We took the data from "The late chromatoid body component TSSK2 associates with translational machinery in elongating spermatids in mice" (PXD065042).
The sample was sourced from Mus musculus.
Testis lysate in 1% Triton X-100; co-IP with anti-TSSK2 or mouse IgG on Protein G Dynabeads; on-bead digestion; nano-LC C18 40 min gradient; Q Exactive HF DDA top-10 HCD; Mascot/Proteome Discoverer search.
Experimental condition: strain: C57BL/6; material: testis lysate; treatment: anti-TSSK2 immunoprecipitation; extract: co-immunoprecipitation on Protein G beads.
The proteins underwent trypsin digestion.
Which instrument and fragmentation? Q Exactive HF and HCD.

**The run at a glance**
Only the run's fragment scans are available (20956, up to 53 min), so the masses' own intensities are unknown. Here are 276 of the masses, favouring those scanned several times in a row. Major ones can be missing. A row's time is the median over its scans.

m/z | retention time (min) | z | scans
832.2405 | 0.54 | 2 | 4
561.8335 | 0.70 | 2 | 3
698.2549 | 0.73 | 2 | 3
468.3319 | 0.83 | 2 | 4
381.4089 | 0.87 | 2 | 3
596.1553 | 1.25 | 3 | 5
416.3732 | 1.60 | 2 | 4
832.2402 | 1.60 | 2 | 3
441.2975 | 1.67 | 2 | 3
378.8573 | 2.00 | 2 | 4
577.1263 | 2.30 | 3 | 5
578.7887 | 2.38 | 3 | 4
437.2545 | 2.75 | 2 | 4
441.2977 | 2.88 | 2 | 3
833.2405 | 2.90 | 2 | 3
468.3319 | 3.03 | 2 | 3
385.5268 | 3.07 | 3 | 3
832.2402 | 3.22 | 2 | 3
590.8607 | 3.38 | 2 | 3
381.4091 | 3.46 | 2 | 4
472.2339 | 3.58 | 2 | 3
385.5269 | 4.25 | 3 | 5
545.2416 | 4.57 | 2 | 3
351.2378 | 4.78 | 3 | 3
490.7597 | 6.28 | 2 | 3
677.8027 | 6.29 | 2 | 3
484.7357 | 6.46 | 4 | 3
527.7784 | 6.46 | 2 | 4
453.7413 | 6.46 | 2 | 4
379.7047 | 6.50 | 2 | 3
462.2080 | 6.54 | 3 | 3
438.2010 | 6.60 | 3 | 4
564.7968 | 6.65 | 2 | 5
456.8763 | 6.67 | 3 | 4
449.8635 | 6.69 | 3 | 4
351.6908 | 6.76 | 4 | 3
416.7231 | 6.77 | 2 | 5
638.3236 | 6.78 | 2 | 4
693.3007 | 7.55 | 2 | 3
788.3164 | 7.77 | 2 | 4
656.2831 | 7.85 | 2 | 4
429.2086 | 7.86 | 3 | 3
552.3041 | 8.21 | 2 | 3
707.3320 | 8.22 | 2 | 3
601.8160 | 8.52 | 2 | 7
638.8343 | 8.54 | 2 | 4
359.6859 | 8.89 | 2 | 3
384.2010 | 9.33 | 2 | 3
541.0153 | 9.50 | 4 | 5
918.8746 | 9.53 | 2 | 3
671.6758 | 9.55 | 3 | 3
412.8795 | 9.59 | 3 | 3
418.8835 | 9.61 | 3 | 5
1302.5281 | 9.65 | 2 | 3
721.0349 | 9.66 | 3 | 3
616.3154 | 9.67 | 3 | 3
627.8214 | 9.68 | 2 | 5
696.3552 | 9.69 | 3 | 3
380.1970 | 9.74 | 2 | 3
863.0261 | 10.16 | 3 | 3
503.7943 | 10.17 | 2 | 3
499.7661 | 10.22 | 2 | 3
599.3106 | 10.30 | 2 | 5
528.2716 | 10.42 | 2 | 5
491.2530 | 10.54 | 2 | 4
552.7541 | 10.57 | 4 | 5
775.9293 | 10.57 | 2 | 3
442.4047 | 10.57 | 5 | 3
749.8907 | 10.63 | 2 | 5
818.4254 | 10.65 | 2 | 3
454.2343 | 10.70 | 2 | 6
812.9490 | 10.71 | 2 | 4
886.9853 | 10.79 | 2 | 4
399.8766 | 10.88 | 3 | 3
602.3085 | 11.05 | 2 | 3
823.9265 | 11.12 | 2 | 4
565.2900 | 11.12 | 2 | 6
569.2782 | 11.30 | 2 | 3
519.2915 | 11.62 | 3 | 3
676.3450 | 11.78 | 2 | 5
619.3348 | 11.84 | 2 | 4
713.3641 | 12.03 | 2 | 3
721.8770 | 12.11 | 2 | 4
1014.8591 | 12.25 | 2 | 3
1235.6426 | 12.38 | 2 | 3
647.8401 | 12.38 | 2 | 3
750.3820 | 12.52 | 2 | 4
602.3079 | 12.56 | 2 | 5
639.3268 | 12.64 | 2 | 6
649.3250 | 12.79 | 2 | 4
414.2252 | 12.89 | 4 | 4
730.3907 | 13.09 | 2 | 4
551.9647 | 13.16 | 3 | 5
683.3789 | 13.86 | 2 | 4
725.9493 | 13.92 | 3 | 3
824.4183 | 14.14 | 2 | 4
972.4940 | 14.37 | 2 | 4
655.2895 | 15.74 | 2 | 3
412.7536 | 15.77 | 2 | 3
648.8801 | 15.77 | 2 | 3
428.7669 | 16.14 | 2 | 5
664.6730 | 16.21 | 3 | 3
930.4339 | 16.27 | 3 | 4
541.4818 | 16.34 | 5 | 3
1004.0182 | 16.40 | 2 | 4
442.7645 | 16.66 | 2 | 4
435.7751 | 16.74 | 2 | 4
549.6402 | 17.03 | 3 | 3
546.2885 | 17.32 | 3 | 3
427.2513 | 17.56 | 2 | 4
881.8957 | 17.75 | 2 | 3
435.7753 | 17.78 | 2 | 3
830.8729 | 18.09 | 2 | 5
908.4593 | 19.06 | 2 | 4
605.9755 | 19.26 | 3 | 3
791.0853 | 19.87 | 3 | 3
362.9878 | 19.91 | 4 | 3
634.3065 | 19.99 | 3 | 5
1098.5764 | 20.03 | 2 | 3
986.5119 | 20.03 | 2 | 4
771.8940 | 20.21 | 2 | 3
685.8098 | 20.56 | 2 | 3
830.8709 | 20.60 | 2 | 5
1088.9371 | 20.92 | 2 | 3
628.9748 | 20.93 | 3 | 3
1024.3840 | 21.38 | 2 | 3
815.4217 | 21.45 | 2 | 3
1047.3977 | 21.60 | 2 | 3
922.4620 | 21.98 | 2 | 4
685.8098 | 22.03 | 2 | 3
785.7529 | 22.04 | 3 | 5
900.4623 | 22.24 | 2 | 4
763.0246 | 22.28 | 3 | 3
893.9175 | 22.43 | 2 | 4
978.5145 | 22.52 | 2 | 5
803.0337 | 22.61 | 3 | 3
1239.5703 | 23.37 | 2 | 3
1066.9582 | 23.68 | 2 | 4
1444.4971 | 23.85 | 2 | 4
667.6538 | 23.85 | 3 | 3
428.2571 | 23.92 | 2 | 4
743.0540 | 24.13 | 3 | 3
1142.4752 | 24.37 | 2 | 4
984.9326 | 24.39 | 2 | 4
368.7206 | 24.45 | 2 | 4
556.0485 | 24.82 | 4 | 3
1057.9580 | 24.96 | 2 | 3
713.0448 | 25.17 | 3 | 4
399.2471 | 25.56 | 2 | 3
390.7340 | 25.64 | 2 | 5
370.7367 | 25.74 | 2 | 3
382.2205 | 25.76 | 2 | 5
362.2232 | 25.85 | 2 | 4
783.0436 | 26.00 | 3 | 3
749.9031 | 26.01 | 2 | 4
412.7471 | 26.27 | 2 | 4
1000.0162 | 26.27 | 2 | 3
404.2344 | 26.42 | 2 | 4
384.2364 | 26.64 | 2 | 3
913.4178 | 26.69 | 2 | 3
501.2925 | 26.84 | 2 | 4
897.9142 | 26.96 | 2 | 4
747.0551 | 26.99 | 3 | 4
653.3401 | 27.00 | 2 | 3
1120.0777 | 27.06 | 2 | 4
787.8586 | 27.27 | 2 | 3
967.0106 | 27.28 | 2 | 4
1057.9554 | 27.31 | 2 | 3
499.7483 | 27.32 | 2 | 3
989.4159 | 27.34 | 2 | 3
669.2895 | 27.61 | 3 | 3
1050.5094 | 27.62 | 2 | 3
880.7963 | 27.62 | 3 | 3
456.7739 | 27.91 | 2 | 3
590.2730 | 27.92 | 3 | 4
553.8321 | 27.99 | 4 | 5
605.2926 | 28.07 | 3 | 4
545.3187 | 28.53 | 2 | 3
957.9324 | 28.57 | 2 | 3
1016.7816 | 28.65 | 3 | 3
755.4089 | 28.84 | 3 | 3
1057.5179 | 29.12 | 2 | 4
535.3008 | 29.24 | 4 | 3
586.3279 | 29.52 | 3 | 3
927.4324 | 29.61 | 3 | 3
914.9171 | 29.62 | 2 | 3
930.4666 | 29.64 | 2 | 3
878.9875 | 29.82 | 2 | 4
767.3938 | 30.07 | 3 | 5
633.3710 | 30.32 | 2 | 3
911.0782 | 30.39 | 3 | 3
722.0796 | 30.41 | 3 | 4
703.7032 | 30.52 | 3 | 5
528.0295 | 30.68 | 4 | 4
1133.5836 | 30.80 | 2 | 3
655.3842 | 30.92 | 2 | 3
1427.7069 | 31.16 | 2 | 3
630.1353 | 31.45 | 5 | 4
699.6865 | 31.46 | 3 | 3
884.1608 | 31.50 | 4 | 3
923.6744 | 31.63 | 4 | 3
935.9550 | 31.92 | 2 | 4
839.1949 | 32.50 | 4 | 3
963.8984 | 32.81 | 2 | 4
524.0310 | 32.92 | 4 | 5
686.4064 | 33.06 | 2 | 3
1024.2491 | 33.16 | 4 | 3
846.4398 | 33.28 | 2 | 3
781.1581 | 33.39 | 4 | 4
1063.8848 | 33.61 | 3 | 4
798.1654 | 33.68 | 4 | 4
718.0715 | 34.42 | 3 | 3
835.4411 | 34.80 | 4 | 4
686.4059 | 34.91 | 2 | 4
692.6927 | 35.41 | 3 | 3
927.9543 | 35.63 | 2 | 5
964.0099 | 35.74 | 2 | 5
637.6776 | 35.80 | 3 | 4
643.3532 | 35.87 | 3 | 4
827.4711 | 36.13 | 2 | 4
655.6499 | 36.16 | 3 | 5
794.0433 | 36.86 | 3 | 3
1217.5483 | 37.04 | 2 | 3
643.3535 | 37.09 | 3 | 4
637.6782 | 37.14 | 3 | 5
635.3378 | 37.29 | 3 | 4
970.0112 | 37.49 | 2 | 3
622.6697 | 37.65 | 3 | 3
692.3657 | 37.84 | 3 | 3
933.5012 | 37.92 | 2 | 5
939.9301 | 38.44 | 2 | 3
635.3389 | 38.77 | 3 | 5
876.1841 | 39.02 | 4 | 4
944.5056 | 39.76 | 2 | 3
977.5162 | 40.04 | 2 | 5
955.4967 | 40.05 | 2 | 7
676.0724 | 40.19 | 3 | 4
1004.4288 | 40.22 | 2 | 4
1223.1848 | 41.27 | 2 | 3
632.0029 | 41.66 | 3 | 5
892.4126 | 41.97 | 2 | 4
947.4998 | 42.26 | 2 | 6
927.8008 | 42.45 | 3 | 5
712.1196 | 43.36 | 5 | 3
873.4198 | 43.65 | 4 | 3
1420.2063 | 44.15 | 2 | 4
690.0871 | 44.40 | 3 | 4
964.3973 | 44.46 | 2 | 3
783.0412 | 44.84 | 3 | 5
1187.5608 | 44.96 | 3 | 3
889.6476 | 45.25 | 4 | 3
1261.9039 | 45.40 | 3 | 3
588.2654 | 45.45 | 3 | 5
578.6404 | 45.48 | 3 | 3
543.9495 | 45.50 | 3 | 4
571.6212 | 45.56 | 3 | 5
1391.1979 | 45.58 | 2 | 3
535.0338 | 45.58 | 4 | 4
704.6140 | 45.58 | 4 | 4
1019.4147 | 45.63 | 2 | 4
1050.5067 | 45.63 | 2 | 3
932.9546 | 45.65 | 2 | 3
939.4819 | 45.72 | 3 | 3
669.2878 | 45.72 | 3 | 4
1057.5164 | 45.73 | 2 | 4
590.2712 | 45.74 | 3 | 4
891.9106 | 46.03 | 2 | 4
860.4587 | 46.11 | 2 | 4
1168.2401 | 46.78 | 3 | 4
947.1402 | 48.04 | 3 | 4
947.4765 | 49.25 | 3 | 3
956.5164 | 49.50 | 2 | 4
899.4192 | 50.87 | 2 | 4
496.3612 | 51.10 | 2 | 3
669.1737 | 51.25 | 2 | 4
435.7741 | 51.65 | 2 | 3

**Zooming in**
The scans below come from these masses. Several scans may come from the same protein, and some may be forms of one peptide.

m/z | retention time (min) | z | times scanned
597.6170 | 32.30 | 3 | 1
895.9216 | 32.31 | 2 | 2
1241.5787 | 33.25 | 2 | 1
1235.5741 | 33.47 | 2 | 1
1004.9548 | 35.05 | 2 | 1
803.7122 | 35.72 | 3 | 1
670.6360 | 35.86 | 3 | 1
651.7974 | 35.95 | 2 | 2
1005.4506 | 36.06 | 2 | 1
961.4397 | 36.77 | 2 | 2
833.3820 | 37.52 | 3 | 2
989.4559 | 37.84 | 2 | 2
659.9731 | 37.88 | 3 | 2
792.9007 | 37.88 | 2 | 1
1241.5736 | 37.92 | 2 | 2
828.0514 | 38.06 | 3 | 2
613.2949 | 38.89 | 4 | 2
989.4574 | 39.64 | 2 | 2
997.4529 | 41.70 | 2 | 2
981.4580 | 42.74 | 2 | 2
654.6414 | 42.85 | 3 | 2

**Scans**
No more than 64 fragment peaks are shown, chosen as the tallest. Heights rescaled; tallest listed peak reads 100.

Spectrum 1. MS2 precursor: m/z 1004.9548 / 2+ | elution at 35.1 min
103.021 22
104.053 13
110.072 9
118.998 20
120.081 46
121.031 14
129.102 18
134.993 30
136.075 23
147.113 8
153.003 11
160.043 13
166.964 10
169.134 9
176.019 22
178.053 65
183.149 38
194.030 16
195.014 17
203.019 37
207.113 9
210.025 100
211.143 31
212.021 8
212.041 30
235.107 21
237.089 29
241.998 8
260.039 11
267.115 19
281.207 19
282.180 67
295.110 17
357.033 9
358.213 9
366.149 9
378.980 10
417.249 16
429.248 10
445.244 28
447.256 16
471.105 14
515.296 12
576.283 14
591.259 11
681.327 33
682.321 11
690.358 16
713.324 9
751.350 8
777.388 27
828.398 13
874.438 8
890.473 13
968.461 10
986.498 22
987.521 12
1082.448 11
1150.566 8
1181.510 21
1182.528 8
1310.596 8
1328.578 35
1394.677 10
Peptide call: LSC[+57.0215]KDFDSEVFPIAYMS (prob. 85%)
From: Immunoglobulin heavy variable V15-2 (Ighv15-2, A0A0A6YX72)
Marked peaks: [(237.089, "y2"), (681.327, "y6"), (828.398, "y7"), (751.350, "b6"), (1082.448, "b9"), (1181.510, "b10"), (591.259, "b10 2+"), (1328.578, "b11"), (713.324, "b12 2+"), (282.180, "internal-PIA"), (358.213, "internal-FPI"), (366.149, "internal-AYM"), (429.248, "internal-FPIA"), (445.244, "internal-PIAY"), (576.283, "internal-PIAYM"), (104.053, "imm. M"), (120.081, "imm. F"), (136.075, "imm. Y")]

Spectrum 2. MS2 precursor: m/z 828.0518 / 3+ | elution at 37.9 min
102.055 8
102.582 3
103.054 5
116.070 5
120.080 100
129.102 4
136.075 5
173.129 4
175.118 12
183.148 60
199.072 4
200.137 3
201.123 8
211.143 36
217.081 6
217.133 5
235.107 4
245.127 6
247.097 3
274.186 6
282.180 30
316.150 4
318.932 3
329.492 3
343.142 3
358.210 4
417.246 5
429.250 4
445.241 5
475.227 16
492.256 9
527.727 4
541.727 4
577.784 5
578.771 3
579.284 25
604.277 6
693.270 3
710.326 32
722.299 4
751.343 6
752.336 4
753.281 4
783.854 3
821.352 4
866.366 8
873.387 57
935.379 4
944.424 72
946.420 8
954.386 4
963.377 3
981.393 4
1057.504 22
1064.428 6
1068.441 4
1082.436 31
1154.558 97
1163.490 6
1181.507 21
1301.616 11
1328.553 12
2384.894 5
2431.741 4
Relative to scan 1, the neutral mass is about 473.24 Da heavier. Shared peaks include scan 1's b6, b9, b10 and b11. Moved by the same mass: that scan's y2 to 710.326 (y5 here), y6 to 1154.558 (y9 here), y7 to 1301.616 (y10 here).
Peptide call: LSC[+57.0215]KDFDSEVFPIAYMSW[+31.9898]VR (prob. 90%)
From: Immunoglobulin heavy variable V15-2 (Ighv15-2, A0A0A6YX72)
Marked peaks: [(175.118, "y1"), (274.186, "y2"), (492.256, "y3"), (579.284, "y4"), (710.326, "y5"), (873.387, "y6"), (944.424, "y7"), (1057.504, "y8"), (1154.558, "y9"), (577.784, "y9 2+"), (1301.616, "y10"), (201.123, "b2"), (245.127, "b4 2+"), (604.277, "b5"), (751.343, "b6"), (866.366, "b7"), (1082.436, "b9"), (541.727, "b9 2+"), (1181.507, "b10"), (1328.553, "b11"), (475.227, "y3-NH3"), (343.142, "b3-H2O"), (935.379, "b8-H2O"), (1064.428, "b9-H2O"), (1163.490, "b10-H2O"), (173.129, "a2"), (183.148, "internal-PI-CO"), (199.072, "internal-SE-H2O"), (211.143, "internal-PI"), (217.081, "internal-SE"), (235.107, "internal-AY"), (282.180, "internal-PIA"), (316.150, "internal-SEV"), (358.210, "internal-FPI"), (429.250, "internal-FPIA"), (445.241, "internal-PIAY"), (102.055, "imm. E"), (120.080, "imm. F"), (136.075, "imm. Y")]

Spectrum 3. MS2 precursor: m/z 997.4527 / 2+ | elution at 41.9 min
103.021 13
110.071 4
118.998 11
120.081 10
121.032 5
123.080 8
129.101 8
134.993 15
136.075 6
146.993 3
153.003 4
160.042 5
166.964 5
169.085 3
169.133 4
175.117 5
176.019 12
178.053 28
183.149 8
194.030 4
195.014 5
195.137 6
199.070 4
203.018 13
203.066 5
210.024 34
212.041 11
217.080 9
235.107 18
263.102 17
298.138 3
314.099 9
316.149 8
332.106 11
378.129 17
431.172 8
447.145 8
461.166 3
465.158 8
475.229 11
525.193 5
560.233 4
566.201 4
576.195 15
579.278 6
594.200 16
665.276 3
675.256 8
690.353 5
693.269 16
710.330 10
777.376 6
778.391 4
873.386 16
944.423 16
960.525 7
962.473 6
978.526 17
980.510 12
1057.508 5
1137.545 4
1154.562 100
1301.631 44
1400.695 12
Against scan 2, the neutral mass is about 488.24 Da lighter. The peaks in common include scan 2's y1, y4, y5, y6, y7, y8, y9 and y10. Shifted by that mass: that scan's b6 to 263.102 (b2 here), b7 to 378.129 (b3 here), b9 to 594.200 (b5 here), b10 to 693.269 (b6 here).
Peptide call: DFDSEVFPIAYMSW[+31.9898]VR (prob. 85%)
From: Immunoglobulin heavy variable V15-2 (Ighv15-2, A0A0A6YX72)
Marked peaks: [(175.117, "y1"), (579.278, "y4"), (710.330, "y5"), (873.386, "y6"), (944.423, "y7"), (1057.508, "y8"), (1154.562, "y9"), (1301.631, "y10"), (1400.695, "y11"), (263.102, "b2"), (378.129, "b3"), (465.158, "b4"), (594.200, "b5"), (693.269, "b6"), (475.229, "y3-NH3"), (1137.545, "y9-NH3"), (447.145, "b4-H2O"), (576.195, "b5-H2O"), (675.256, "b6-H2O"), (235.107, "a2"), (665.276, "a6"), (199.070, "internal-SE-H2O"), (203.066, "internal-DS"), (217.080, "internal-SE"), (298.138, "internal-SEV-H2O"), (314.099, "internal-DSE-H2O"), (316.149, "internal-SEV"), (332.106, "internal-DSE"), (431.172, "internal-DSEV"), (120.081, "imm. F"), (136.075, "imm. Y")]

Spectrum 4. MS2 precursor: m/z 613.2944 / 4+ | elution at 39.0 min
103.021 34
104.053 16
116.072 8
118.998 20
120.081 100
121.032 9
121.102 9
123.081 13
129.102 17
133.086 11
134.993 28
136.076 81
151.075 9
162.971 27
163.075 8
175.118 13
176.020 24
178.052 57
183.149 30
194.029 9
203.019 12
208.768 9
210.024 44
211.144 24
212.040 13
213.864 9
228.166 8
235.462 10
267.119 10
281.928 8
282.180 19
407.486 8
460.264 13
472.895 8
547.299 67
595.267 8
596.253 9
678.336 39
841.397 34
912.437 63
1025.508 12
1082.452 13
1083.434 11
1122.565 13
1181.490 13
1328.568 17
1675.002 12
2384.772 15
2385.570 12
Relative to scan 2, this peptide measures about 31.99 Da lighter. The peaks in common include scan 2's b9, b10, b11 and y1. Moved by the same mass: scan 2's y3 to 460.264, y4 to 547.299, y5 to 678.336, y6 to 841.397, y7 to 912.437.
Peptide call: LSC[+57.0215]KDFDSEVFPIAYMSWVR (prob. 90%)
From: Immunoglobulin heavy variable V15-2 (Ighv15-2, A0A0A6YX72)
Marked peaks: [(175.118, "y1"), (460.264, "y3"), (547.299, "y4"), (678.336, "y5"), (841.397, "y6"), (912.437, "y7"), (1025.508, "y8"), (1122.565, "y9"), (1082.452, "b9"), (1181.490, "b10"), (1328.568, "b11"), (183.149, "internal-PI-CO"), (211.144, "internal-PI"), (282.180, "internal-PIA"), (104.053, "imm. M"), (120.081, "imm. F"), (136.076, "imm. Y")]

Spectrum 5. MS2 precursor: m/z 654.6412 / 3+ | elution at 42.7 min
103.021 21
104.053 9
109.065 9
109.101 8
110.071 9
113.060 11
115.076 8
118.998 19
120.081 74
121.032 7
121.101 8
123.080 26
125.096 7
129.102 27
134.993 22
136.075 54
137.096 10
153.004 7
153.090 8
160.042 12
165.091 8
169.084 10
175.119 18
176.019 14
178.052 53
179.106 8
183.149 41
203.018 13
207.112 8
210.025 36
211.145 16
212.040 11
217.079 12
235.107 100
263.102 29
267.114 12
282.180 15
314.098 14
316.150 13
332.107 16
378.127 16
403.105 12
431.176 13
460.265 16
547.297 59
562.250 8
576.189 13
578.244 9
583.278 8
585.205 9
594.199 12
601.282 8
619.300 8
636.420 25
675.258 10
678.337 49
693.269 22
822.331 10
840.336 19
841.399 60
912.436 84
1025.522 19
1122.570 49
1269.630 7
Relative to scan 3, this peptide measures about 31.99 Da lighter. The peaks in common include scan 3's b2, b3, b5, b6 and y1. Shifted by that mass: scan 3's y4 to 547.297, y5 to 678.337, y6 to 841.399, y7 to 912.436, y8 to 1025.522.
Peptide call: DFDSEVFPIAYMSWVR (prob. 99%)
From: Immunoglobulin heavy variable V15-2 (Ighv15-2, A0A0A6YX72)
Marked peaks: [(175.119, "y1"), (460.265, "y3"), (547.297, "y4"), (678.337, "y5"), (841.399, "y6"), (912.436, "y7"), (1025.522, "y8"), (1122.570, "y9"), (1269.630, "y10"), (263.102, "b2"), (378.127, "b3"), (594.199, "b5"), (693.269, "b6"), (840.336, "b7"), (576.189, "b5-H2O"), (675.258, "b6-H2O"), (822.331, "b7-H2O"), (235.107, "a2"), (183.149, "internal-PI-CO"), (211.145, "internal-PI"), (217.079, "internal-SE"), (282.180, "internal-PIA"), (314.098, "internal-DSE-H2O"), (316.150, "internal-SEV"), (332.107, "internal-DSE"), (431.176, "internal-DSEV"), (104.053, "imm. M"), (120.081, "imm. F"), (136.075, "imm. Y")]

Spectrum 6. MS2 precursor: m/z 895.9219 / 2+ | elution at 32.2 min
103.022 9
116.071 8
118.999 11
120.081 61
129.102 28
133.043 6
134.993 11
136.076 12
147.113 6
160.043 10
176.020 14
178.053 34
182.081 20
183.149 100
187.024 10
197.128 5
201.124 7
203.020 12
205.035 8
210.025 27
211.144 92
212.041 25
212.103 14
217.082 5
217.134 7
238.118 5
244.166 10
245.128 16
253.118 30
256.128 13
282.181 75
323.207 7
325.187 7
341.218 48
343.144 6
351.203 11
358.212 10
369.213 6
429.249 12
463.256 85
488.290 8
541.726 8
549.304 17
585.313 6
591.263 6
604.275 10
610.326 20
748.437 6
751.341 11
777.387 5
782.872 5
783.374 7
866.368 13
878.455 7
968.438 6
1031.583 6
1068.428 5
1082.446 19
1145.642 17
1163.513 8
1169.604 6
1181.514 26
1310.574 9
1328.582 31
Compared with scan 1, this peptide measures about 218.07 Da lighter. The peaks in common include that scan's b6, b9, b10, b10 2+ and b11. Moved by the same mass: that scan's y6 to 463.256 (y4 here), y7 to 610.326 (y5 here).
Peptide call: LSC[+57.0215]KDFDSEVFPIAY (prob. 99%)
From: Immunoglobulin heavy variable V15-2 (Ighv15-2, A0A0A6YX72)
Marked peaks: [(182.081, "y1"), (253.118, "y2"), (463.256, "y4"), (610.326, "y5"), (201.124, "b2"), (604.275, "b5"), (751.341, "b6"), (866.368, "b7"), (1082.446, "b9"), (541.726, "b9 2+"), (1181.514, "b10"), (591.263, "b10 2+"), (1328.582, "b11"), (343.144, "b3-H2O"), (1163.513, "b10-H2O"), (1310.574, "b11-H2O"), (282.181, "internal-PIA"), (358.212, "internal-FPI"), (429.249, "internal-FPIA"), (120.081, "imm. F"), (133.043, "imm. C(cam)"), (136.076, "imm. Y")]

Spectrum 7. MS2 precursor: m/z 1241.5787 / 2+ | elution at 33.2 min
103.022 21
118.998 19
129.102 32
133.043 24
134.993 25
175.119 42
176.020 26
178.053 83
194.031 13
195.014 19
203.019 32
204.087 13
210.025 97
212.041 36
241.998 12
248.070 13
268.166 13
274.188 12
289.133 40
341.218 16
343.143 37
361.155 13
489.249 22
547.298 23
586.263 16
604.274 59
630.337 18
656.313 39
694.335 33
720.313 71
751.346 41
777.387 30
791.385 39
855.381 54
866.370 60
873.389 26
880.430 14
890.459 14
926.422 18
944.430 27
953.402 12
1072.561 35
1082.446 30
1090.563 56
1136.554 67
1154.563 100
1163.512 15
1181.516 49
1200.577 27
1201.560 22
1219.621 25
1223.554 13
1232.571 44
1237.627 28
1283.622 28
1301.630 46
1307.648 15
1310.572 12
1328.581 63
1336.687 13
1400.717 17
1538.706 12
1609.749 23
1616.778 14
The same neutral mass as scan 2, in a different charge state, but 5 min earlier. A modification may sit on another residue here, which would move the fragments between the two sites. The peaks in common include that scan's b10, b11, y1, y2, y6, y7, y9 and y10.
Peptide call: LSC[+57.0215]KDFDSEVFPIAYM[+31.9898]SWVR (prob. 80%) / LSC[+57.0215]KDFDSEVFPIAYMSW[+31.9898]VR (prob. 10%)
Too few site-determining ions to place the modification firmly.
From: Immunoglobulin heavy variable V15-2 (Ighv15-2, A0A0A6YX72)
Marked peaks for the first candidate: [(175.119, "y1"), (274.188, "y2"), (547.298, "y4"), (873.389, "y6"), (944.430, "y7"), (1154.563, "y9"), (1301.630, "y10"), (1400.717, "y11"), (1616.778, "y13"), (361.155, "b3"), (489.249, "b4"), (604.274, "b5"), (751.346, "b6"), (866.370, "b7"), (953.402, "b8"), (1082.446, "b9"), (1181.516, "b10"), (1328.581, "b11"), (1538.706, "b13"), (1609.749, "b14"), (855.381, "y6-H2O"), (926.422, "y7-H2O"), (1136.554, "y9-H2O"), (1283.622, "y10-H2O"), (343.143, "b3-H2O"), (586.263, "b5-H2O"), (1163.512, "b10-H2O"), (1310.572, "b11-H2O"), (1232.571, "parent-H2O 2+"), (248.070, "internal-SC[+57.0215]"), (289.133, "internal-C[+57.0215]K"), (133.043, "imm. C(cam)")]

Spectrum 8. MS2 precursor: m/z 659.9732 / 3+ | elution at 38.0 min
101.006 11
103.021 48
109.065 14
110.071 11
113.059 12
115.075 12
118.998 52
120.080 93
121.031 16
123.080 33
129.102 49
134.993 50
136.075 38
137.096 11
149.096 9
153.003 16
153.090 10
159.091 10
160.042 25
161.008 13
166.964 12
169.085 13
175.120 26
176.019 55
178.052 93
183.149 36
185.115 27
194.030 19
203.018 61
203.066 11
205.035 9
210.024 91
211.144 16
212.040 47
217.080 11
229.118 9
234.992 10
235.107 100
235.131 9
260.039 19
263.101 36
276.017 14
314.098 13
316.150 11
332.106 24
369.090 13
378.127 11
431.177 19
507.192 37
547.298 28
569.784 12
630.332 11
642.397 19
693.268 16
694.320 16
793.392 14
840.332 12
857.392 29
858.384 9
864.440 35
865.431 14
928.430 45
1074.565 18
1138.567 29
Against scan 5, this peptide measures about 16.00 Da heavier. The peaks in common include that scan's b2, b3, b6, b7, y1 and y4. Moved by the same mass: scan 5's y5 to 694.320, y6 to 857.392, y7 to 928.430, y9 to 1138.567.
Peptide call: DFDSEVFPIAYM[+15.9949]SWVR (prob. 99%)
From: Immunoglobulin heavy variable V15-2 (Ighv15-2, A0A0A6YX72)
Marked peaks: [(175.120, "y1"), (547.298, "y4"), (694.320, "y5"), (857.392, "y6"), (928.430, "y7"), (1138.567, "y9"), (569.784, "y9 2+"), (263.101, "b2"), (378.127, "b3"), (693.268, "b6"), (840.332, "b7"), (630.332, "y5-CH4SO"), (793.392, "y6-CH4SO"), (1074.565, "y9-CH4SO"), (235.107, "a2"), (314.098, "internal-DSE-H2O"), (316.150, "internal-SEV"), (332.106, "internal-DSE"), (431.177, "internal-DSEV"), (120.080, "imm. F"), (136.075, "imm. Y"), (159.091, "imm. W")]

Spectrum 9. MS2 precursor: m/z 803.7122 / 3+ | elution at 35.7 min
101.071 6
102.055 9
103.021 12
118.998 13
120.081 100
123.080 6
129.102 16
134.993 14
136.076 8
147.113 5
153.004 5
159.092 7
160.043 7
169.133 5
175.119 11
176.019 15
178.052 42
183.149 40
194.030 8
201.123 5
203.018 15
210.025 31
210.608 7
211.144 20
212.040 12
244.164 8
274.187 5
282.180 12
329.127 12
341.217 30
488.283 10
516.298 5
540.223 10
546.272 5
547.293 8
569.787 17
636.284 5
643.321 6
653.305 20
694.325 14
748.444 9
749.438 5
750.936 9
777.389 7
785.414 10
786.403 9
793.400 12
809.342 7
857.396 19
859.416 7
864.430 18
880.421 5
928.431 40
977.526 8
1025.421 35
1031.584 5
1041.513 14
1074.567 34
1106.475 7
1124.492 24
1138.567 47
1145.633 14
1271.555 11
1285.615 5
Relative to scan 8, the neutral mass is about 431.22 Da heavier. Recurring here: scan 8's y1, y4, y6, y7, y9 and y9 2+. Shifted by that mass: that scan's b2 to 694.325 (b6 here), b3 to 809.342 (b7 here), b6 to 1124.492 (b10 here), b7 to 1271.555 (b11 here).
Peptide call: LSCKDFDSEVFPIAYM[+15.9949]SWVR (prob. 95%)
From: Immunoglobulin heavy variable V15-2 (Ighv15-2, A0A0A6YX72)
Marked peaks: [(175.119, "y1"), (274.187, "y2"), (547.293, "y4"), (857.396, "y6"), (928.431, "y7"), (1041.513, "y8"), (1138.567, "y9"), (569.787, "y9 2+"), (643.321, "y10 2+"), (201.123, "b2"), (694.325, "b6"), (809.342, "b7"), (1025.421, "b9"), (1124.492, "b10"), (1271.555, "b11"), (636.284, "b11 2+"), (793.400, "y6-CH4SO"), (864.430, "y7-CH4SO"), (1074.567, "y9-CH4SO"), (1106.475, "b10-H2O"), (183.149, "internal-PI-CO"), (211.144, "internal-PI"), (282.180, "internal-PIA"), (102.055, "imm. E"), (120.081, "imm. F"), (136.076, "imm. Y"), (159.092, "imm. W")]

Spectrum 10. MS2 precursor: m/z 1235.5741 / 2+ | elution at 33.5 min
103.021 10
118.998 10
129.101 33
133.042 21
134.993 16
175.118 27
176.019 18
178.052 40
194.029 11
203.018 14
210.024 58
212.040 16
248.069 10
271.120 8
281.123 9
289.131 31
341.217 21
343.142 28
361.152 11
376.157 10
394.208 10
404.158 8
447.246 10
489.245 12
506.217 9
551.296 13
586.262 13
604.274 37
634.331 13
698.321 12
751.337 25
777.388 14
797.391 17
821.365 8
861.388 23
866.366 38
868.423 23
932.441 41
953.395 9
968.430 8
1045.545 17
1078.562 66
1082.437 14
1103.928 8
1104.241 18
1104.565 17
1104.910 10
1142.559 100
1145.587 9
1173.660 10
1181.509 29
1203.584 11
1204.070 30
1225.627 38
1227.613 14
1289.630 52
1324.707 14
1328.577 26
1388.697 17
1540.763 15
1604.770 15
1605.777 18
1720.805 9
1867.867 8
Compared with scan 4, the neutral mass is about 19.99 Da heavier. The peaks in common include scan 4's b9, b10, b11 and y1. Shifted by that mass: scan 4's y5 to 698.321, y6 to 861.388, y9 to 1142.559.
Peptide call: LSC[+57.0215]KDFDSEVFPIAYM[+15.9949]SW[+3.9949]VR (prob. 85%)
From: Immunoglobulin heavy variable V15-2 (Ighv15-2, A0A0A6YX72)
Marked peaks: [(175.118, "y1"), (551.296, "y4"), (698.321, "y5"), (861.388, "y6"), (1142.559, "y9"), (1289.630, "y10"), (1388.697, "y11"), (1604.770, "y13"), (361.152, "b3"), (489.245, "b4"), (604.274, "b5"), (751.337, "b6"), (866.366, "b7"), (953.395, "b8"), (1082.437, "b9"), (1181.509, "b10"), (1328.577, "b11"), (634.331, "y5-CH4SO"), (797.391, "y6-CH4SO"), (868.423, "y7-CH4SO"), (1078.562, "y9-CH4SO"), (1225.627, "y10-CH4SO"), (1540.763, "y13-CH4SO"), (343.142, "b3-H2O"), (586.262, "b5-H2O"), (248.069, "internal-SC[+57.0215]"), (289.131, "internal-C[+57.0215]K"), (404.158, "internal-C[+57.0215]KD"), (133.042, "imm. C(cam)"), (1605.777, "y13 iso1")]

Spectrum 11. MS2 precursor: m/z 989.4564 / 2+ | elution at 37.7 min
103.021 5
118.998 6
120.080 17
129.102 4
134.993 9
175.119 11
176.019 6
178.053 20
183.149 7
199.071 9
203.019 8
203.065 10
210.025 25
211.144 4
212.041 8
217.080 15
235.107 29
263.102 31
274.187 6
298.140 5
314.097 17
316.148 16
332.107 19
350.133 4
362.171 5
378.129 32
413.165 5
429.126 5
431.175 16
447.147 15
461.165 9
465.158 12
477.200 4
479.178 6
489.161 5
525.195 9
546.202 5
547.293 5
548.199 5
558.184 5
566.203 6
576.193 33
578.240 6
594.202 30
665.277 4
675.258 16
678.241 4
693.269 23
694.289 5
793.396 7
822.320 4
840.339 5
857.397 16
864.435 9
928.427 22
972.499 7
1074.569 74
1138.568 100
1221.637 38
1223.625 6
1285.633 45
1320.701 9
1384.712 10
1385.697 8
The same neutral mass as scan 8, in a different charge state and at about the same time. The peaks in common include scan 8's b3, b6, b7, y1, y4, y6, y7 and y9.
Peptide call: DFDSEVFPIAYM[+15.9949]SWVR (prob. 99%)
From: Immunoglobulin heavy variable V15-2 (Ighv15-2, A0A0A6YX72)
Marked peaks: [(175.119, "y1"), (274.187, "y2"), (547.293, "y4"), (857.397, "y6"), (928.427, "y7"), (1138.568, "y9"), (1285.633, "y10"), (1384.712, "y11"), (263.102, "b2"), (378.129, "b3"), (465.158, "b4"), (594.202, "b5"), (693.269, "b6"), (840.339, "b7"), (793.396, "y6-CH4SO"), (864.435, "y7-CH4SO"), (1074.569, "y9-CH4SO"), (1221.637, "y10-CH4SO"), (1320.701, "y11-CH4SO"), (447.147, "b4-H2O"), (576.193, "b5-H2O"), (675.258, "b6-H2O"), (822.320, "b7-H2O"), (235.107, "a2"), (350.133, "a3"), (665.277, "a6"), (183.149, "internal-PI-CO"), (199.071, "internal-SE-H2O"), (203.065, "internal-DS"), (211.144, "internal-PI"), (217.080, "internal-SE"), (298.140, "internal-SEV-H2O"), (314.097, "internal-DSE-H2O"), (316.148, "internal-SEV"), (332.107, "internal-DSE"), (431.175, "internal-DSEV"), (479.178, "internal-FDSE"), (120.080, "imm. F")]

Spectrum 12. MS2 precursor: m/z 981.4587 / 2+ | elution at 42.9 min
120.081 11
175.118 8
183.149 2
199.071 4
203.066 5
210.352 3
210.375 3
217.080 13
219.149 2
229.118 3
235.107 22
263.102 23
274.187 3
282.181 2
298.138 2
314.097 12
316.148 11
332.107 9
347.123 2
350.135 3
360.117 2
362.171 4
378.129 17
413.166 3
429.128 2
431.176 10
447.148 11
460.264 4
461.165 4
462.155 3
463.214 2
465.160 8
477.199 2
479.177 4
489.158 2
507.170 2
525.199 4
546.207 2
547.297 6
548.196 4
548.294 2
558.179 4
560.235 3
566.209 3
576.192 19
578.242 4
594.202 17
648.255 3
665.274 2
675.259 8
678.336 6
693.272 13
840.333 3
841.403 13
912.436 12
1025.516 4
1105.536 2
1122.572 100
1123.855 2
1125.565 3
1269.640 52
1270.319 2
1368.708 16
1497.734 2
Same neutral mass as scan 5, in a different charge state and at about the same time. Shared peaks include scan 5's y3, y4, y5, y6, y7, y8, y9 and y10.
Peptide call: DFDSEVFPIAYMSWVR (prob. 99%)
From: Immunoglobulin heavy variable V15-2 (Ighv15-2, A0A0A6YX72)
Marked peaks: [(175.118, "y1"), (274.187, "y2"), (460.264, "y3"), (547.297, "y4"), (678.336, "y5"), (841.403, "y6"), (912.436, "y7"), (1025.516, "y8"), (1122.572, "y9"), (1269.640, "y10"), (1368.708, "y11"), (263.102, "b2"), (378.129, "b3"), (465.160, "b4"), (594.202, "b5"), (693.272, "b6"), (840.333, "b7"), (1105.536, "y9-NH3"), (360.117, "b3-H2O"), (447.148, "b4-H2O"), (576.192, "b5-H2O"), (675.259, "b6-H2O"), (235.107, "a2"), (350.135, "a3"), (566.209, "a5"), (665.274, "a6"), (199.071, "internal-SE-H2O"), (203.066, "internal-DS"), (217.080, "internal-SE"), (229.118, "internal-EV"), (282.181, "internal-PIA"), (298.138, "internal-SEV-H2O"), (314.097, "internal-DSE-H2O"), (316.148, "internal-SEV"), (332.107, "internal-DSE"), (431.176, "internal-DSEV"), (463.214, "internal-SEVF"), (479.177, "internal-FDSE"), (120.081, "imm. F")]

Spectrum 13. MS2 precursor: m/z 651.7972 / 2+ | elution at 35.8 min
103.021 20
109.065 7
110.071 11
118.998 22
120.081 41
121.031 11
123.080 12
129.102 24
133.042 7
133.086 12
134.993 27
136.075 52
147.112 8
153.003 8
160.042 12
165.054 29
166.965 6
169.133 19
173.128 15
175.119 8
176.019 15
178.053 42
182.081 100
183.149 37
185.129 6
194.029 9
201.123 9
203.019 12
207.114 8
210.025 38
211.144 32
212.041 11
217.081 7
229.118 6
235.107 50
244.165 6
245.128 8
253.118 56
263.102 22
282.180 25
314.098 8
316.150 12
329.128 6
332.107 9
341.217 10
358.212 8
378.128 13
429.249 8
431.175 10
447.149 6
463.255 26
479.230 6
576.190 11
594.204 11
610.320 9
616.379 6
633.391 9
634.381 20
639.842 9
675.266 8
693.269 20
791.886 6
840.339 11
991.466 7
Relative to scan 6, this peptide measures about 488.25 Da lighter. The peaks in common include that scan's y1, y2, y4 and y5. Moved by the same mass: scan 6's b7 to 378.128 (b3 here), b9 to 594.204 (b5 here), b10 to 693.269 (b6 here), b11 to 840.339 (b7 here).
Peptide call: DFDSEVFPIAY (prob. 99%)
From: Immunoglobulin heavy variable V15-2 (Ighv15-2, A0A0A6YX72)
Marked peaks: [(182.081, "y1"), (253.118, "y2"), (463.255, "y4"), (610.320, "y5"), (263.102, "b2"), (378.128, "b3"), (594.204, "b5"), (693.269, "b6"), (840.339, "b7"), (447.149, "b4-H2O"), (576.190, "b5-H2O"), (675.266, "b6-H2O"), (235.107, "a2"), (282.180, "internal-PIA"), (314.098, "internal-DSE-H2O"), (316.150, "internal-SEV"), (332.107, "internal-DSE"), (358.212, "internal-FPI"), (429.249, "internal-FPIA"), (431.175, "internal-DSEV"), (120.081, "imm. F"), (136.075, "imm. Y")]

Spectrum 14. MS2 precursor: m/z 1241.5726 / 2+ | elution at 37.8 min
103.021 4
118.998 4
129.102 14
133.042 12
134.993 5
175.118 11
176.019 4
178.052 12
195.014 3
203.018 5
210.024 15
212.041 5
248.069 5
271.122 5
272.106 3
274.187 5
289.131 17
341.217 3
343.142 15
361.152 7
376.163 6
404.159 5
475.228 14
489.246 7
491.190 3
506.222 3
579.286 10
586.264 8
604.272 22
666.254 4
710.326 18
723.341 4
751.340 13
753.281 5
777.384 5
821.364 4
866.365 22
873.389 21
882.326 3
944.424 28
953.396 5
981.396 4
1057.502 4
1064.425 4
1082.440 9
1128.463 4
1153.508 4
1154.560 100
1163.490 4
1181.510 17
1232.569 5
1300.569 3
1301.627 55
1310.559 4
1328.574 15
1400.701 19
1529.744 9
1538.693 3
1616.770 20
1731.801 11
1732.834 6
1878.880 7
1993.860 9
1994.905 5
The same neutral mass as scan 2, at another charge and at about the same time. Shared peaks include that scan's y2, y4, y5, y6, y7, y8, y9 and y10.
Peptide call: LSC[+57.0215]KDFDSEVFPIAYMSW[+31.9898]VR (prob. 90%)
From: Immunoglobulin heavy variable V15-2 (Ighv15-2, A0A0A6YX72)
Marked peaks: [(175.118, "y1"), (274.187, "y2"), (579.286, "y4"), (710.326, "y5"), (873.389, "y6"), (944.424, "y7"), (1057.502, "y8"), (1154.560, "y9"), (1301.627, "y10"), (1400.701, "y11"), (1529.744, "y12"), (1616.770, "y13"), (1731.801, "y14"), (1878.880, "y15"), (361.152, "b3"), (489.246, "b4"), (604.272, "b5"), (751.340, "b6"), (866.365, "b7"), (953.396, "b8"), (1082.440, "b9"), (1181.510, "b10"), (1328.574, "b11"), (475.228, "y3-NH3"), (343.142, "b3-H2O"), (586.264, "b5-H2O"), (1064.425, "b9-H2O"), (1163.490, "b10-H2O"), (1310.559, "b11-H2O"), (723.341, "a6"), (1153.508, "a10"), (1232.569, "parent-H2O 2+"), (248.069, "internal-SC[+57.0215]"), (289.131, "internal-C[+57.0215]K"), (376.163, "internal-SC[+57.0215]K"), (404.159, "internal-C[+57.0215]KD"), (491.190, "internal-SC[+57.0215]KD"), (506.222, "internal-KDFD"), (133.042, "imm. C(cam)")]

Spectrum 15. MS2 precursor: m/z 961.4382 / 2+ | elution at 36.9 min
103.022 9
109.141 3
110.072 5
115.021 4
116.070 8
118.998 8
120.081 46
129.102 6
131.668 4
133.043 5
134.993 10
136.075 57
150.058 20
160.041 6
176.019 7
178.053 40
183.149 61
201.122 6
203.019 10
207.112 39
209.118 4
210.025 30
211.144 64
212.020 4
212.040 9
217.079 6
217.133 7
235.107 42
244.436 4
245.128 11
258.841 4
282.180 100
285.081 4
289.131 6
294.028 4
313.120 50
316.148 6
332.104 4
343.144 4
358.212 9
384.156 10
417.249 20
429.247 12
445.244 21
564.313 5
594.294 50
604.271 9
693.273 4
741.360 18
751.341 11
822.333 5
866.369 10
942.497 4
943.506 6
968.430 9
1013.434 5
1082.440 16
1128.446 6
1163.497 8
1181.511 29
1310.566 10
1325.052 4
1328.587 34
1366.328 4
Compared with scan 1, this peptide measures about 87.03 Da lighter. Shared peaks include scan 1's b6, b9, b10 and b11. Moved by the same mass: scan 1's y2 to 150.058 (y1 here), y6 to 594.294 (y5 here), y7 to 741.360 (y6 here).
Peptide call: LSC[+57.0215]KDFDSEVFPIAYM (prob. 99%)
From: Immunoglobulin heavy variable V15-2 (Ighv15-2, A0A0A6YX72)
Marked peaks: [(150.058, "y1"), (313.120, "y2"), (384.156, "y3"), (594.294, "y5"), (741.360, "y6"), (201.122, "b2"), (604.271, "b5"), (751.341, "b6"), (866.369, "b7"), (1082.440, "b9"), (1181.511, "b10"), (1328.587, "b11"), (343.144, "b3-H2O"), (1163.497, "b10-H2O"), (1310.566, "b11-H2O"), (282.180, "internal-PIA"), (316.148, "internal-SEV"), (358.212, "internal-FPI"), (429.247, "internal-FPIA"), (445.244, "internal-PIAY"), (120.081, "imm. F"), (133.043, "imm. C(cam)"), (136.075, "imm. Y")]

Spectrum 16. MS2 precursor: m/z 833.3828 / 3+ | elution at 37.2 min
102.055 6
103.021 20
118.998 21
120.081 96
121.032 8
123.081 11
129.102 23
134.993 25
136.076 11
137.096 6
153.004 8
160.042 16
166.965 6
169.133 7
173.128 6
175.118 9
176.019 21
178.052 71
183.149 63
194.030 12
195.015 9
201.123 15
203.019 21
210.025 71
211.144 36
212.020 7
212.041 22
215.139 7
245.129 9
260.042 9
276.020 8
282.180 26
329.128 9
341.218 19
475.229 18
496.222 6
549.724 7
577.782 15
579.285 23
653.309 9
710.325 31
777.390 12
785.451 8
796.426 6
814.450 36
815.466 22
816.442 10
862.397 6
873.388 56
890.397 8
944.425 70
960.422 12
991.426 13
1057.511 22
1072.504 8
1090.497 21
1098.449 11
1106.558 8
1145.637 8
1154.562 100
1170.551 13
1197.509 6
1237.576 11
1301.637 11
Peptide call: LSC[+57.0215]KDFDSEVFP[+15.9949]IAYMSW[+31.9898]VR (prob. 40%)
From: Immunoglobulin heavy variable V15-2 (Ighv15-2, A0A0A6YX72), if the peptide is right
Marked peaks: [(175.118, "y1"), (579.285, "y4"), (710.325, "y5"), (873.388, "y6"), (944.425, "y7"), (1057.511, "y8"), (1170.551, "y9"), (201.123, "b2"), (245.129, "b4 2+"), (960.422, "b16 2+"), (475.229, "y3-NH3"), (173.128, "a2"), (102.055, "imm. E"), (120.081, "imm. F"), (136.076, "imm. Y")]

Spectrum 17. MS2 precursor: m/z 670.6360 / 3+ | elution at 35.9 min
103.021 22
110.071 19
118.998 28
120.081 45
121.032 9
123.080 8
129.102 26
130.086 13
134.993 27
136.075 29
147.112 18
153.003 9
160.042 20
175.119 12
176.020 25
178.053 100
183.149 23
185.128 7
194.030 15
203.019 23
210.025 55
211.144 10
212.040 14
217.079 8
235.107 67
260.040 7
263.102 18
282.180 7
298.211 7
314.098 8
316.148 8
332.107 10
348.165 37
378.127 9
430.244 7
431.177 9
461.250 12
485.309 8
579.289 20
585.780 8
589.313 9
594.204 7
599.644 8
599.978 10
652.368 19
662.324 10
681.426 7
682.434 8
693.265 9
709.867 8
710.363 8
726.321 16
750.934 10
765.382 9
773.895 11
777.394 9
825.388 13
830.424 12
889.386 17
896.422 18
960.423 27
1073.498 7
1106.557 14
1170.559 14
Against scan 3, the neutral mass is about 16.00 Da heavier. Recurring here: that scan's b2, b3, b5, b6, y1 and y4. Shifted by that mass: scan 3's y5 to 726.321, y6 to 889.386, y7 to 960.423, y8 to 1073.498, y9 to 1170.559.
Peptide call: DFDSEVFPIAYM[+15.9949]SW[+31.9898]VR (prob. 85%)
From: Immunoglobulin heavy variable V15-2 (Ighv15-2, A0A0A6YX72)
Marked peaks: [(175.119, "y1"), (579.289, "y4"), (726.321, "y5"), (889.386, "y6"), (960.423, "y7"), (1073.498, "y8"), (1170.559, "y9"), (585.780, "y9 2+"), (263.102, "b2"), (378.127, "b3"), (594.204, "b5"), (693.265, "b6"), (662.324, "y5-CH4SO"), (825.388, "y6-CH4SO"), (896.422, "y7-CH4SO"), (1106.557, "y9-CH4SO"), (235.107, "a2"), (282.180, "internal-PIA"), (314.098, "internal-DSE-H2O"), (316.148, "internal-SEV"), (332.107, "internal-DSE"), (431.177, "internal-DSEV"), (120.081, "imm. F"), (136.075, "imm. Y")]

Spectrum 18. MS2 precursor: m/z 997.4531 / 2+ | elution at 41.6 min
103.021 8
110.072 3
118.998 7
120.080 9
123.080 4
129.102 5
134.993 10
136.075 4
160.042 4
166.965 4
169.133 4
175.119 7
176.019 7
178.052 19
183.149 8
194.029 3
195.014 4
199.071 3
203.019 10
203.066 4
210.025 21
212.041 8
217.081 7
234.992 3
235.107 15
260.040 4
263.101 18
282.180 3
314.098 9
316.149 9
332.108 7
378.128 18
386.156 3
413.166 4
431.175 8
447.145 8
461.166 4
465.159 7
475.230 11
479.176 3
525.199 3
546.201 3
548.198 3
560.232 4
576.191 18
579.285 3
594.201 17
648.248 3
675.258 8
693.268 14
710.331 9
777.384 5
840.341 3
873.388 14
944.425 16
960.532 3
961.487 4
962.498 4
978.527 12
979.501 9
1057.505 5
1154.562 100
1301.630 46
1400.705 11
Same precursor as scan 3 and at about the same time. The peaks in common include scan 3's y4, y5, y6, y7, y8, y9, y10 and y11.
Peptide call: DFDSEVFPIAYMSW[+31.9898]VR (prob. 85%)
From: Immunoglobulin heavy variable V15-2 (Ighv15-2, A0A0A6YX72)
Marked peaks: [(175.119, "y1"), (579.285, "y4"), (710.331, "y5"), (873.388, "y6"), (944.425, "y7"), (1057.505, "y8"), (1154.562, "y9"), (1301.630, "y10"), (1400.705, "y11"), (263.101, "b2"), (378.128, "b3"), (465.159, "b4"), (594.201, "b5"), (693.268, "b6"), (840.341, "b7"), (475.230, "y3-NH3"), (447.145, "b4-H2O"), (576.191, "b5-H2O"), (675.258, "b6-H2O"), (235.107, "a2"), (199.071, "internal-SE-H2O"), (203.066, "internal-DS"), (217.081, "internal-SE"), (282.180, "internal-PIA"), (314.098, "internal-DSE-H2O"), (316.149, "internal-SEV"), (332.108, "internal-DSE"), (431.175, "internal-DSEV"), (479.176, "internal-FDSE"), (120.080, "imm. F"), (136.075, "imm. Y")]

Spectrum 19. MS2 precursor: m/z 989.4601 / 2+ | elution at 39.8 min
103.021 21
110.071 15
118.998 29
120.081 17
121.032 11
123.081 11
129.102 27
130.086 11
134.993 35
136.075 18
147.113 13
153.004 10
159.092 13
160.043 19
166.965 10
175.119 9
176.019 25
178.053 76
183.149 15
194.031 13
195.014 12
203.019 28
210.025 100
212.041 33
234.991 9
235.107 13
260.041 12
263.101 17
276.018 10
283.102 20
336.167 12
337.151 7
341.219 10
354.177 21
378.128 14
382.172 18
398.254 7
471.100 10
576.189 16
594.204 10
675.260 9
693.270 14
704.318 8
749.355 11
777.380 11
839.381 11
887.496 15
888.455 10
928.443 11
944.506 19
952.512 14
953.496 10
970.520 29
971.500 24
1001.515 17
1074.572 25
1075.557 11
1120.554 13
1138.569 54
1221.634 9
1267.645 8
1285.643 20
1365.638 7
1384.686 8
Same precursor as scan 11, but 2 min later. Recurring here: scan 11's b3, b5, b6, y1, y7, y9, y10 and y11.
Peptide call: DFDSEVFPIAYM[+15.9949]SWVR (prob. 90%)
From: Immunoglobulin heavy variable V15-2 (Ighv15-2, A0A0A6YX72)
Marked peaks: [(175.119, "y1"), (928.443, "y7"), (1138.569, "y9"), (1285.643, "y10"), (1384.686, "y11"), (263.101, "b2"), (378.128, "b3"), (594.204, "b5"), (693.270, "b6"), (839.381, "y6-H2O"), (1074.572, "y9-CH4SO"), (1120.554, "y9-H2O"), (1221.634, "y10-CH4SO"), (1267.645, "y10-H2O"), (576.189, "b5-H2O"), (675.260, "b6-H2O"), (235.107, "a2"), (120.081, "imm. F"), (136.075, "imm. Y"), (159.092, "imm. W")]

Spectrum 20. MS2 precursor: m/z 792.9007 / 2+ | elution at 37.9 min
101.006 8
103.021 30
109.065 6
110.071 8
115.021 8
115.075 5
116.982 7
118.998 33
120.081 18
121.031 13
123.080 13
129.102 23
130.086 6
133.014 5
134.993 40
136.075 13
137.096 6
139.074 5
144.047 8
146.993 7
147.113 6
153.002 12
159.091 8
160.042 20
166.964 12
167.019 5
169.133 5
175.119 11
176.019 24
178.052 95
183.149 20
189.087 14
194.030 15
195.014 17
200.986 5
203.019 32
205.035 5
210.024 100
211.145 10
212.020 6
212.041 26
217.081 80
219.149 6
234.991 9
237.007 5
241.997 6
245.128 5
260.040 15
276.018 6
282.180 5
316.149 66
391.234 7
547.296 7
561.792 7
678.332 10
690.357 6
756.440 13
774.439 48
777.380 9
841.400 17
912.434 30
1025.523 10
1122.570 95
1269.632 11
Relative to scan 5, this peptide measures about 377.11 Da lighter. Shared peaks include that scan's y1, y4, y5, y6, y7, y8, y9 and y10. Moved by the same mass: that scan's b5 to 217.081 (b2 here), b6 to 316.149 (b3 here).
Peptide call: SEVFPIAYMSWVR (prob. 99%)
From: Immunoglobulin heavy variable V15-2 (Ighv15-2, A0A0A6YX72)
Marked peaks: [(175.119, "y1"), (547.296, "y4"), (678.332, "y5"), (841.400, "y6"), (912.434, "y7"), (1025.523, "y8"), (1122.570, "y9"), (561.792, "y9 2+"), (1269.632, "y10"), (217.081, "b2"), (316.149, "b3"), (189.087, "a2"), (282.180, "internal-PIA"), (120.081, "imm. F"), (136.075, "imm. Y"), (159.091, "imm. W")]

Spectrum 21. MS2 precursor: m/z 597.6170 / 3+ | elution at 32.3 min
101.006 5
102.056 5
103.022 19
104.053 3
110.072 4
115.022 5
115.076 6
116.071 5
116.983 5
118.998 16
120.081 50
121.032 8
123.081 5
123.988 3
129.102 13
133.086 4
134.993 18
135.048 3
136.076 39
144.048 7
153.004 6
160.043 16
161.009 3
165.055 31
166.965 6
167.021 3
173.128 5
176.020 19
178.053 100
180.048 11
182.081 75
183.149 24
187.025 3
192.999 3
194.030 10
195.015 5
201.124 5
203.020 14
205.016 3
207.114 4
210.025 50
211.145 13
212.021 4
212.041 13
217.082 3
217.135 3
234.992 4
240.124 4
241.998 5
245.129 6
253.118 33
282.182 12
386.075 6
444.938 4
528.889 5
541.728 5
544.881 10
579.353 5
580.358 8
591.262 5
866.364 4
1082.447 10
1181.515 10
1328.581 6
Same neutral mass as scan 6, at another charge and at about the same time. Recurring here: scan 6's b7, b9, b9 2+, b10, b10 2+, b11, y1 and y2.
Peptide call: LSC[+57.0215]KDFDSEVFPIAY (prob. 99%)
From: Immunoglobulin heavy variable V15-2 (Ighv15-2, A0A0A6YX72)
Marked peaks: [(182.081, "y1"), (253.118, "y2"), (201.124, "b2"), (245.129, "b4 2+"), (866.364, "b7"), (1082.447, "b9"), (541.728, "b9 2+"), (1181.515, "b10"), (591.262, "b10 2+"), (1328.581, "b11"), (173.128, "a2"), (282.182, "internal-PIA"), (102.056, "imm. E"), (120.081, "imm. F"), (136.076, "imm. Y")]

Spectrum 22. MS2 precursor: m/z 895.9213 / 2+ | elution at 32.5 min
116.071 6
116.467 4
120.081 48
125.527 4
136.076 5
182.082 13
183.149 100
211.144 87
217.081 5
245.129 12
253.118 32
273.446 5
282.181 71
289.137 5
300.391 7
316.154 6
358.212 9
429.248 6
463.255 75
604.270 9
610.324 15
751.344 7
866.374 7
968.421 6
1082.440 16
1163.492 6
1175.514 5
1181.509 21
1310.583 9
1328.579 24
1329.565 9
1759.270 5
Same neutral mass as scan 21, at another charge and at about the same time. Shared peaks include that scan's b7, b9, b10, b11, y1 and y2.
Peptide call: LSC[+57.0215]KDFDSEVFPIAY (prob. 99%)
From: Immunoglobulin heavy variable V15-2 (Ighv15-2, A0A0A6YX72)
Marked peaks: [(182.082, "y1"), (253.118, "y2"), (463.255, "y4"), (610.324, "y5"), (604.270, "b5"), (751.344, "b6"), (866.374, "b7"), (1082.440, "b9"), (1181.509, "b10"), (1328.579, "b11"), (1163.492, "b10-H2O"), (1310.583, "b11-H2O"), (183.149, "internal-PI-CO"), (211.144, "internal-PI"), (217.081, "internal-SE"), (245.129, "internal-FP"), (282.181, "internal-PIA"), (358.212, "internal-FPI"), (429.248, "internal-FPIA"), (120.081, "imm. F"), (136.076, "imm. Y")]

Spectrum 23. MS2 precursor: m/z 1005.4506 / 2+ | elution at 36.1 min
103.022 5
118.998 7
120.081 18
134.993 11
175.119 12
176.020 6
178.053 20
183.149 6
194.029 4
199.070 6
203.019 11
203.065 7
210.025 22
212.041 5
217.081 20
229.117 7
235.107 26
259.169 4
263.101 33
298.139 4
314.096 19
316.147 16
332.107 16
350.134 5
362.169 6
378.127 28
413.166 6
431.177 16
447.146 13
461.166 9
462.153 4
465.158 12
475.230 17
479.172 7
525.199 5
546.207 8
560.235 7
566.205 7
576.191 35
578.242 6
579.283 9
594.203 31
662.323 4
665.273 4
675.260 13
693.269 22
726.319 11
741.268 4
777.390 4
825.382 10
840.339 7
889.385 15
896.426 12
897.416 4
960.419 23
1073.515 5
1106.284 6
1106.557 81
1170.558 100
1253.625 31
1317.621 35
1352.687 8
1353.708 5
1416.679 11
Same neutral mass as scan 17, at another charge and at about the same time. Shared peaks include scan 17's b6, y1, y4, y5, y6, y7, y8 and y9.
Peptide call: DFDSEVFPIAYM[+15.9949]SW[+31.9898]VR (prob. 85%)
From: Immunoglobulin heavy variable V15-2 (Ighv15-2, A0A0A6YX72)
Marked peaks: [(175.119, "y1"), (579.283, "y4"), (726.319, "y5"), (889.385, "y6"), (960.419, "y7"), (1073.515, "y8"), (1170.558, "y9"), (1317.621, "y10"), (1416.679, "y11"), (263.101, "b2"), (378.127, "b3"), (465.158, "b4"), (594.203, "b5"), (693.269, "b6"), (840.339, "b7"), (475.230, "y3-NH3"), (662.323, "y5-CH4SO"), (825.382, "y6-CH4SO"), (896.426, "y7-CH4SO"), (1106.557, "y9-CH4SO"), (1253.625, "y10-CH4SO"), (1352.687, "y11-CH4SO"), (447.146, "b4-H2O"), (576.191, "b5-H2O"), (675.260, "b6-H2O"), (235.107, "a2"), (350.134, "a3"), (566.205, "a5"), (665.273, "a6"), (199.070, "internal-SE-H2O"), (203.065, "internal-DS"), (217.081, "internal-SE"), (229.117, "internal-EV"), (298.139, "internal-SEV-H2O"), (314.096, "internal-DSE-H2O"), (316.147, "internal-SEV"), (332.107, "internal-DSE"), (431.177, "internal-DSEV"), (479.172, "internal-FDSE"), (120.081, "imm. F")]

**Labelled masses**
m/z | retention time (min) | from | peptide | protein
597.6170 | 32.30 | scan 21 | LSC[+57.0215]KDFDSEVFPIAY | Ighv15-2
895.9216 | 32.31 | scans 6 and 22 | LSC[+57.0215]KDFDSEVFPIAY | Ighv15-2
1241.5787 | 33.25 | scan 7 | LSC[+57.0215]KDFDSEVFPIAYM[+31.9898]SWVR (site uncertain) | Ighv15-2
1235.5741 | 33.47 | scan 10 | LSC[+57.0215]KDFDSEVFPIAYM[+15.9949]SW[+3.9949]VR | Ighv15-2
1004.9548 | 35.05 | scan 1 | LSC[+57.0215]KDFDSEVFPIAYMS | Ighv15-2
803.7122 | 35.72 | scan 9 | LSCKDFDSEVFPIAYM[+15.9949]SWVR | Ighv15-2
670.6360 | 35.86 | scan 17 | DFDSEVFPIAYM[+15.9949]SW[+31.9898]VR | Ighv15-2
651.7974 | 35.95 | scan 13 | DFDSEVFPIAY | Ighv15-2
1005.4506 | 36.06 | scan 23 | DFDSEVFPIAYM[+15.9949]SW[+31.9898]VR | Ighv15-2
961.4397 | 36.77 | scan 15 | LSC[+57.0215]KDFDSEVFPIAYM | Ighv15-2
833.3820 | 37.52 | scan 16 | LSC[+57.0215]KDFDSEVFP[+15.9949]IAYMSW[+31.9898]VR (only a guess) | Ighv15-2, if the peptide is right
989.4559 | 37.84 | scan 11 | DFDSEVFPIAYM[+15.9949]SWVR | Ighv15-2
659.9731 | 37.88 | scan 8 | DFDSEVFPIAYM[+15.9949]SWVR | Ighv15-2
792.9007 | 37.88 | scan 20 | SEVFPIAYMSWVR | Ighv15-2
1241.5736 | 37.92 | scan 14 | LSC[+57.0215]KDFDSEVFPIAYMSW[+31.9898]VR | Ighv15-2
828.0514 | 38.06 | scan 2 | LSC[+57.0215]KDFDSEVFPIAYMSW[+31.9898]VR | Ighv15-2
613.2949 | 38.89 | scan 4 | LSC[+57.0215]KDFDSEVFPIAYMSWVR | Ighv15-2
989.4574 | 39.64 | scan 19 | DFDSEVFPIAYM[+15.9949]SWVR | Ighv15-2
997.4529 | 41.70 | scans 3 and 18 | DFDSEVFPIAYMSW[+31.9898]VR | Ighv15-2
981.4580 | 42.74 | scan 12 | DFDSEVFPIAYMSWVR | Ighv15-2
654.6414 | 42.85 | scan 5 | DFDSEVFPIAYMSWVR | Ighv15-2

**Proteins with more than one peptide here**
- Scans 1, 2, 3, 4, 5, 6, 7, 8, 9, 10, 11, 12, 13, 14, 15, 17, 18, 19, 20, 21, 22 and 23: 7 peptides of Immunoglobulin heavy variable V15-2 (Ighv15-2, A0A0A6YX72). These scans cover residues 39-58 of its 118 residues. Scan 16 may belong here too.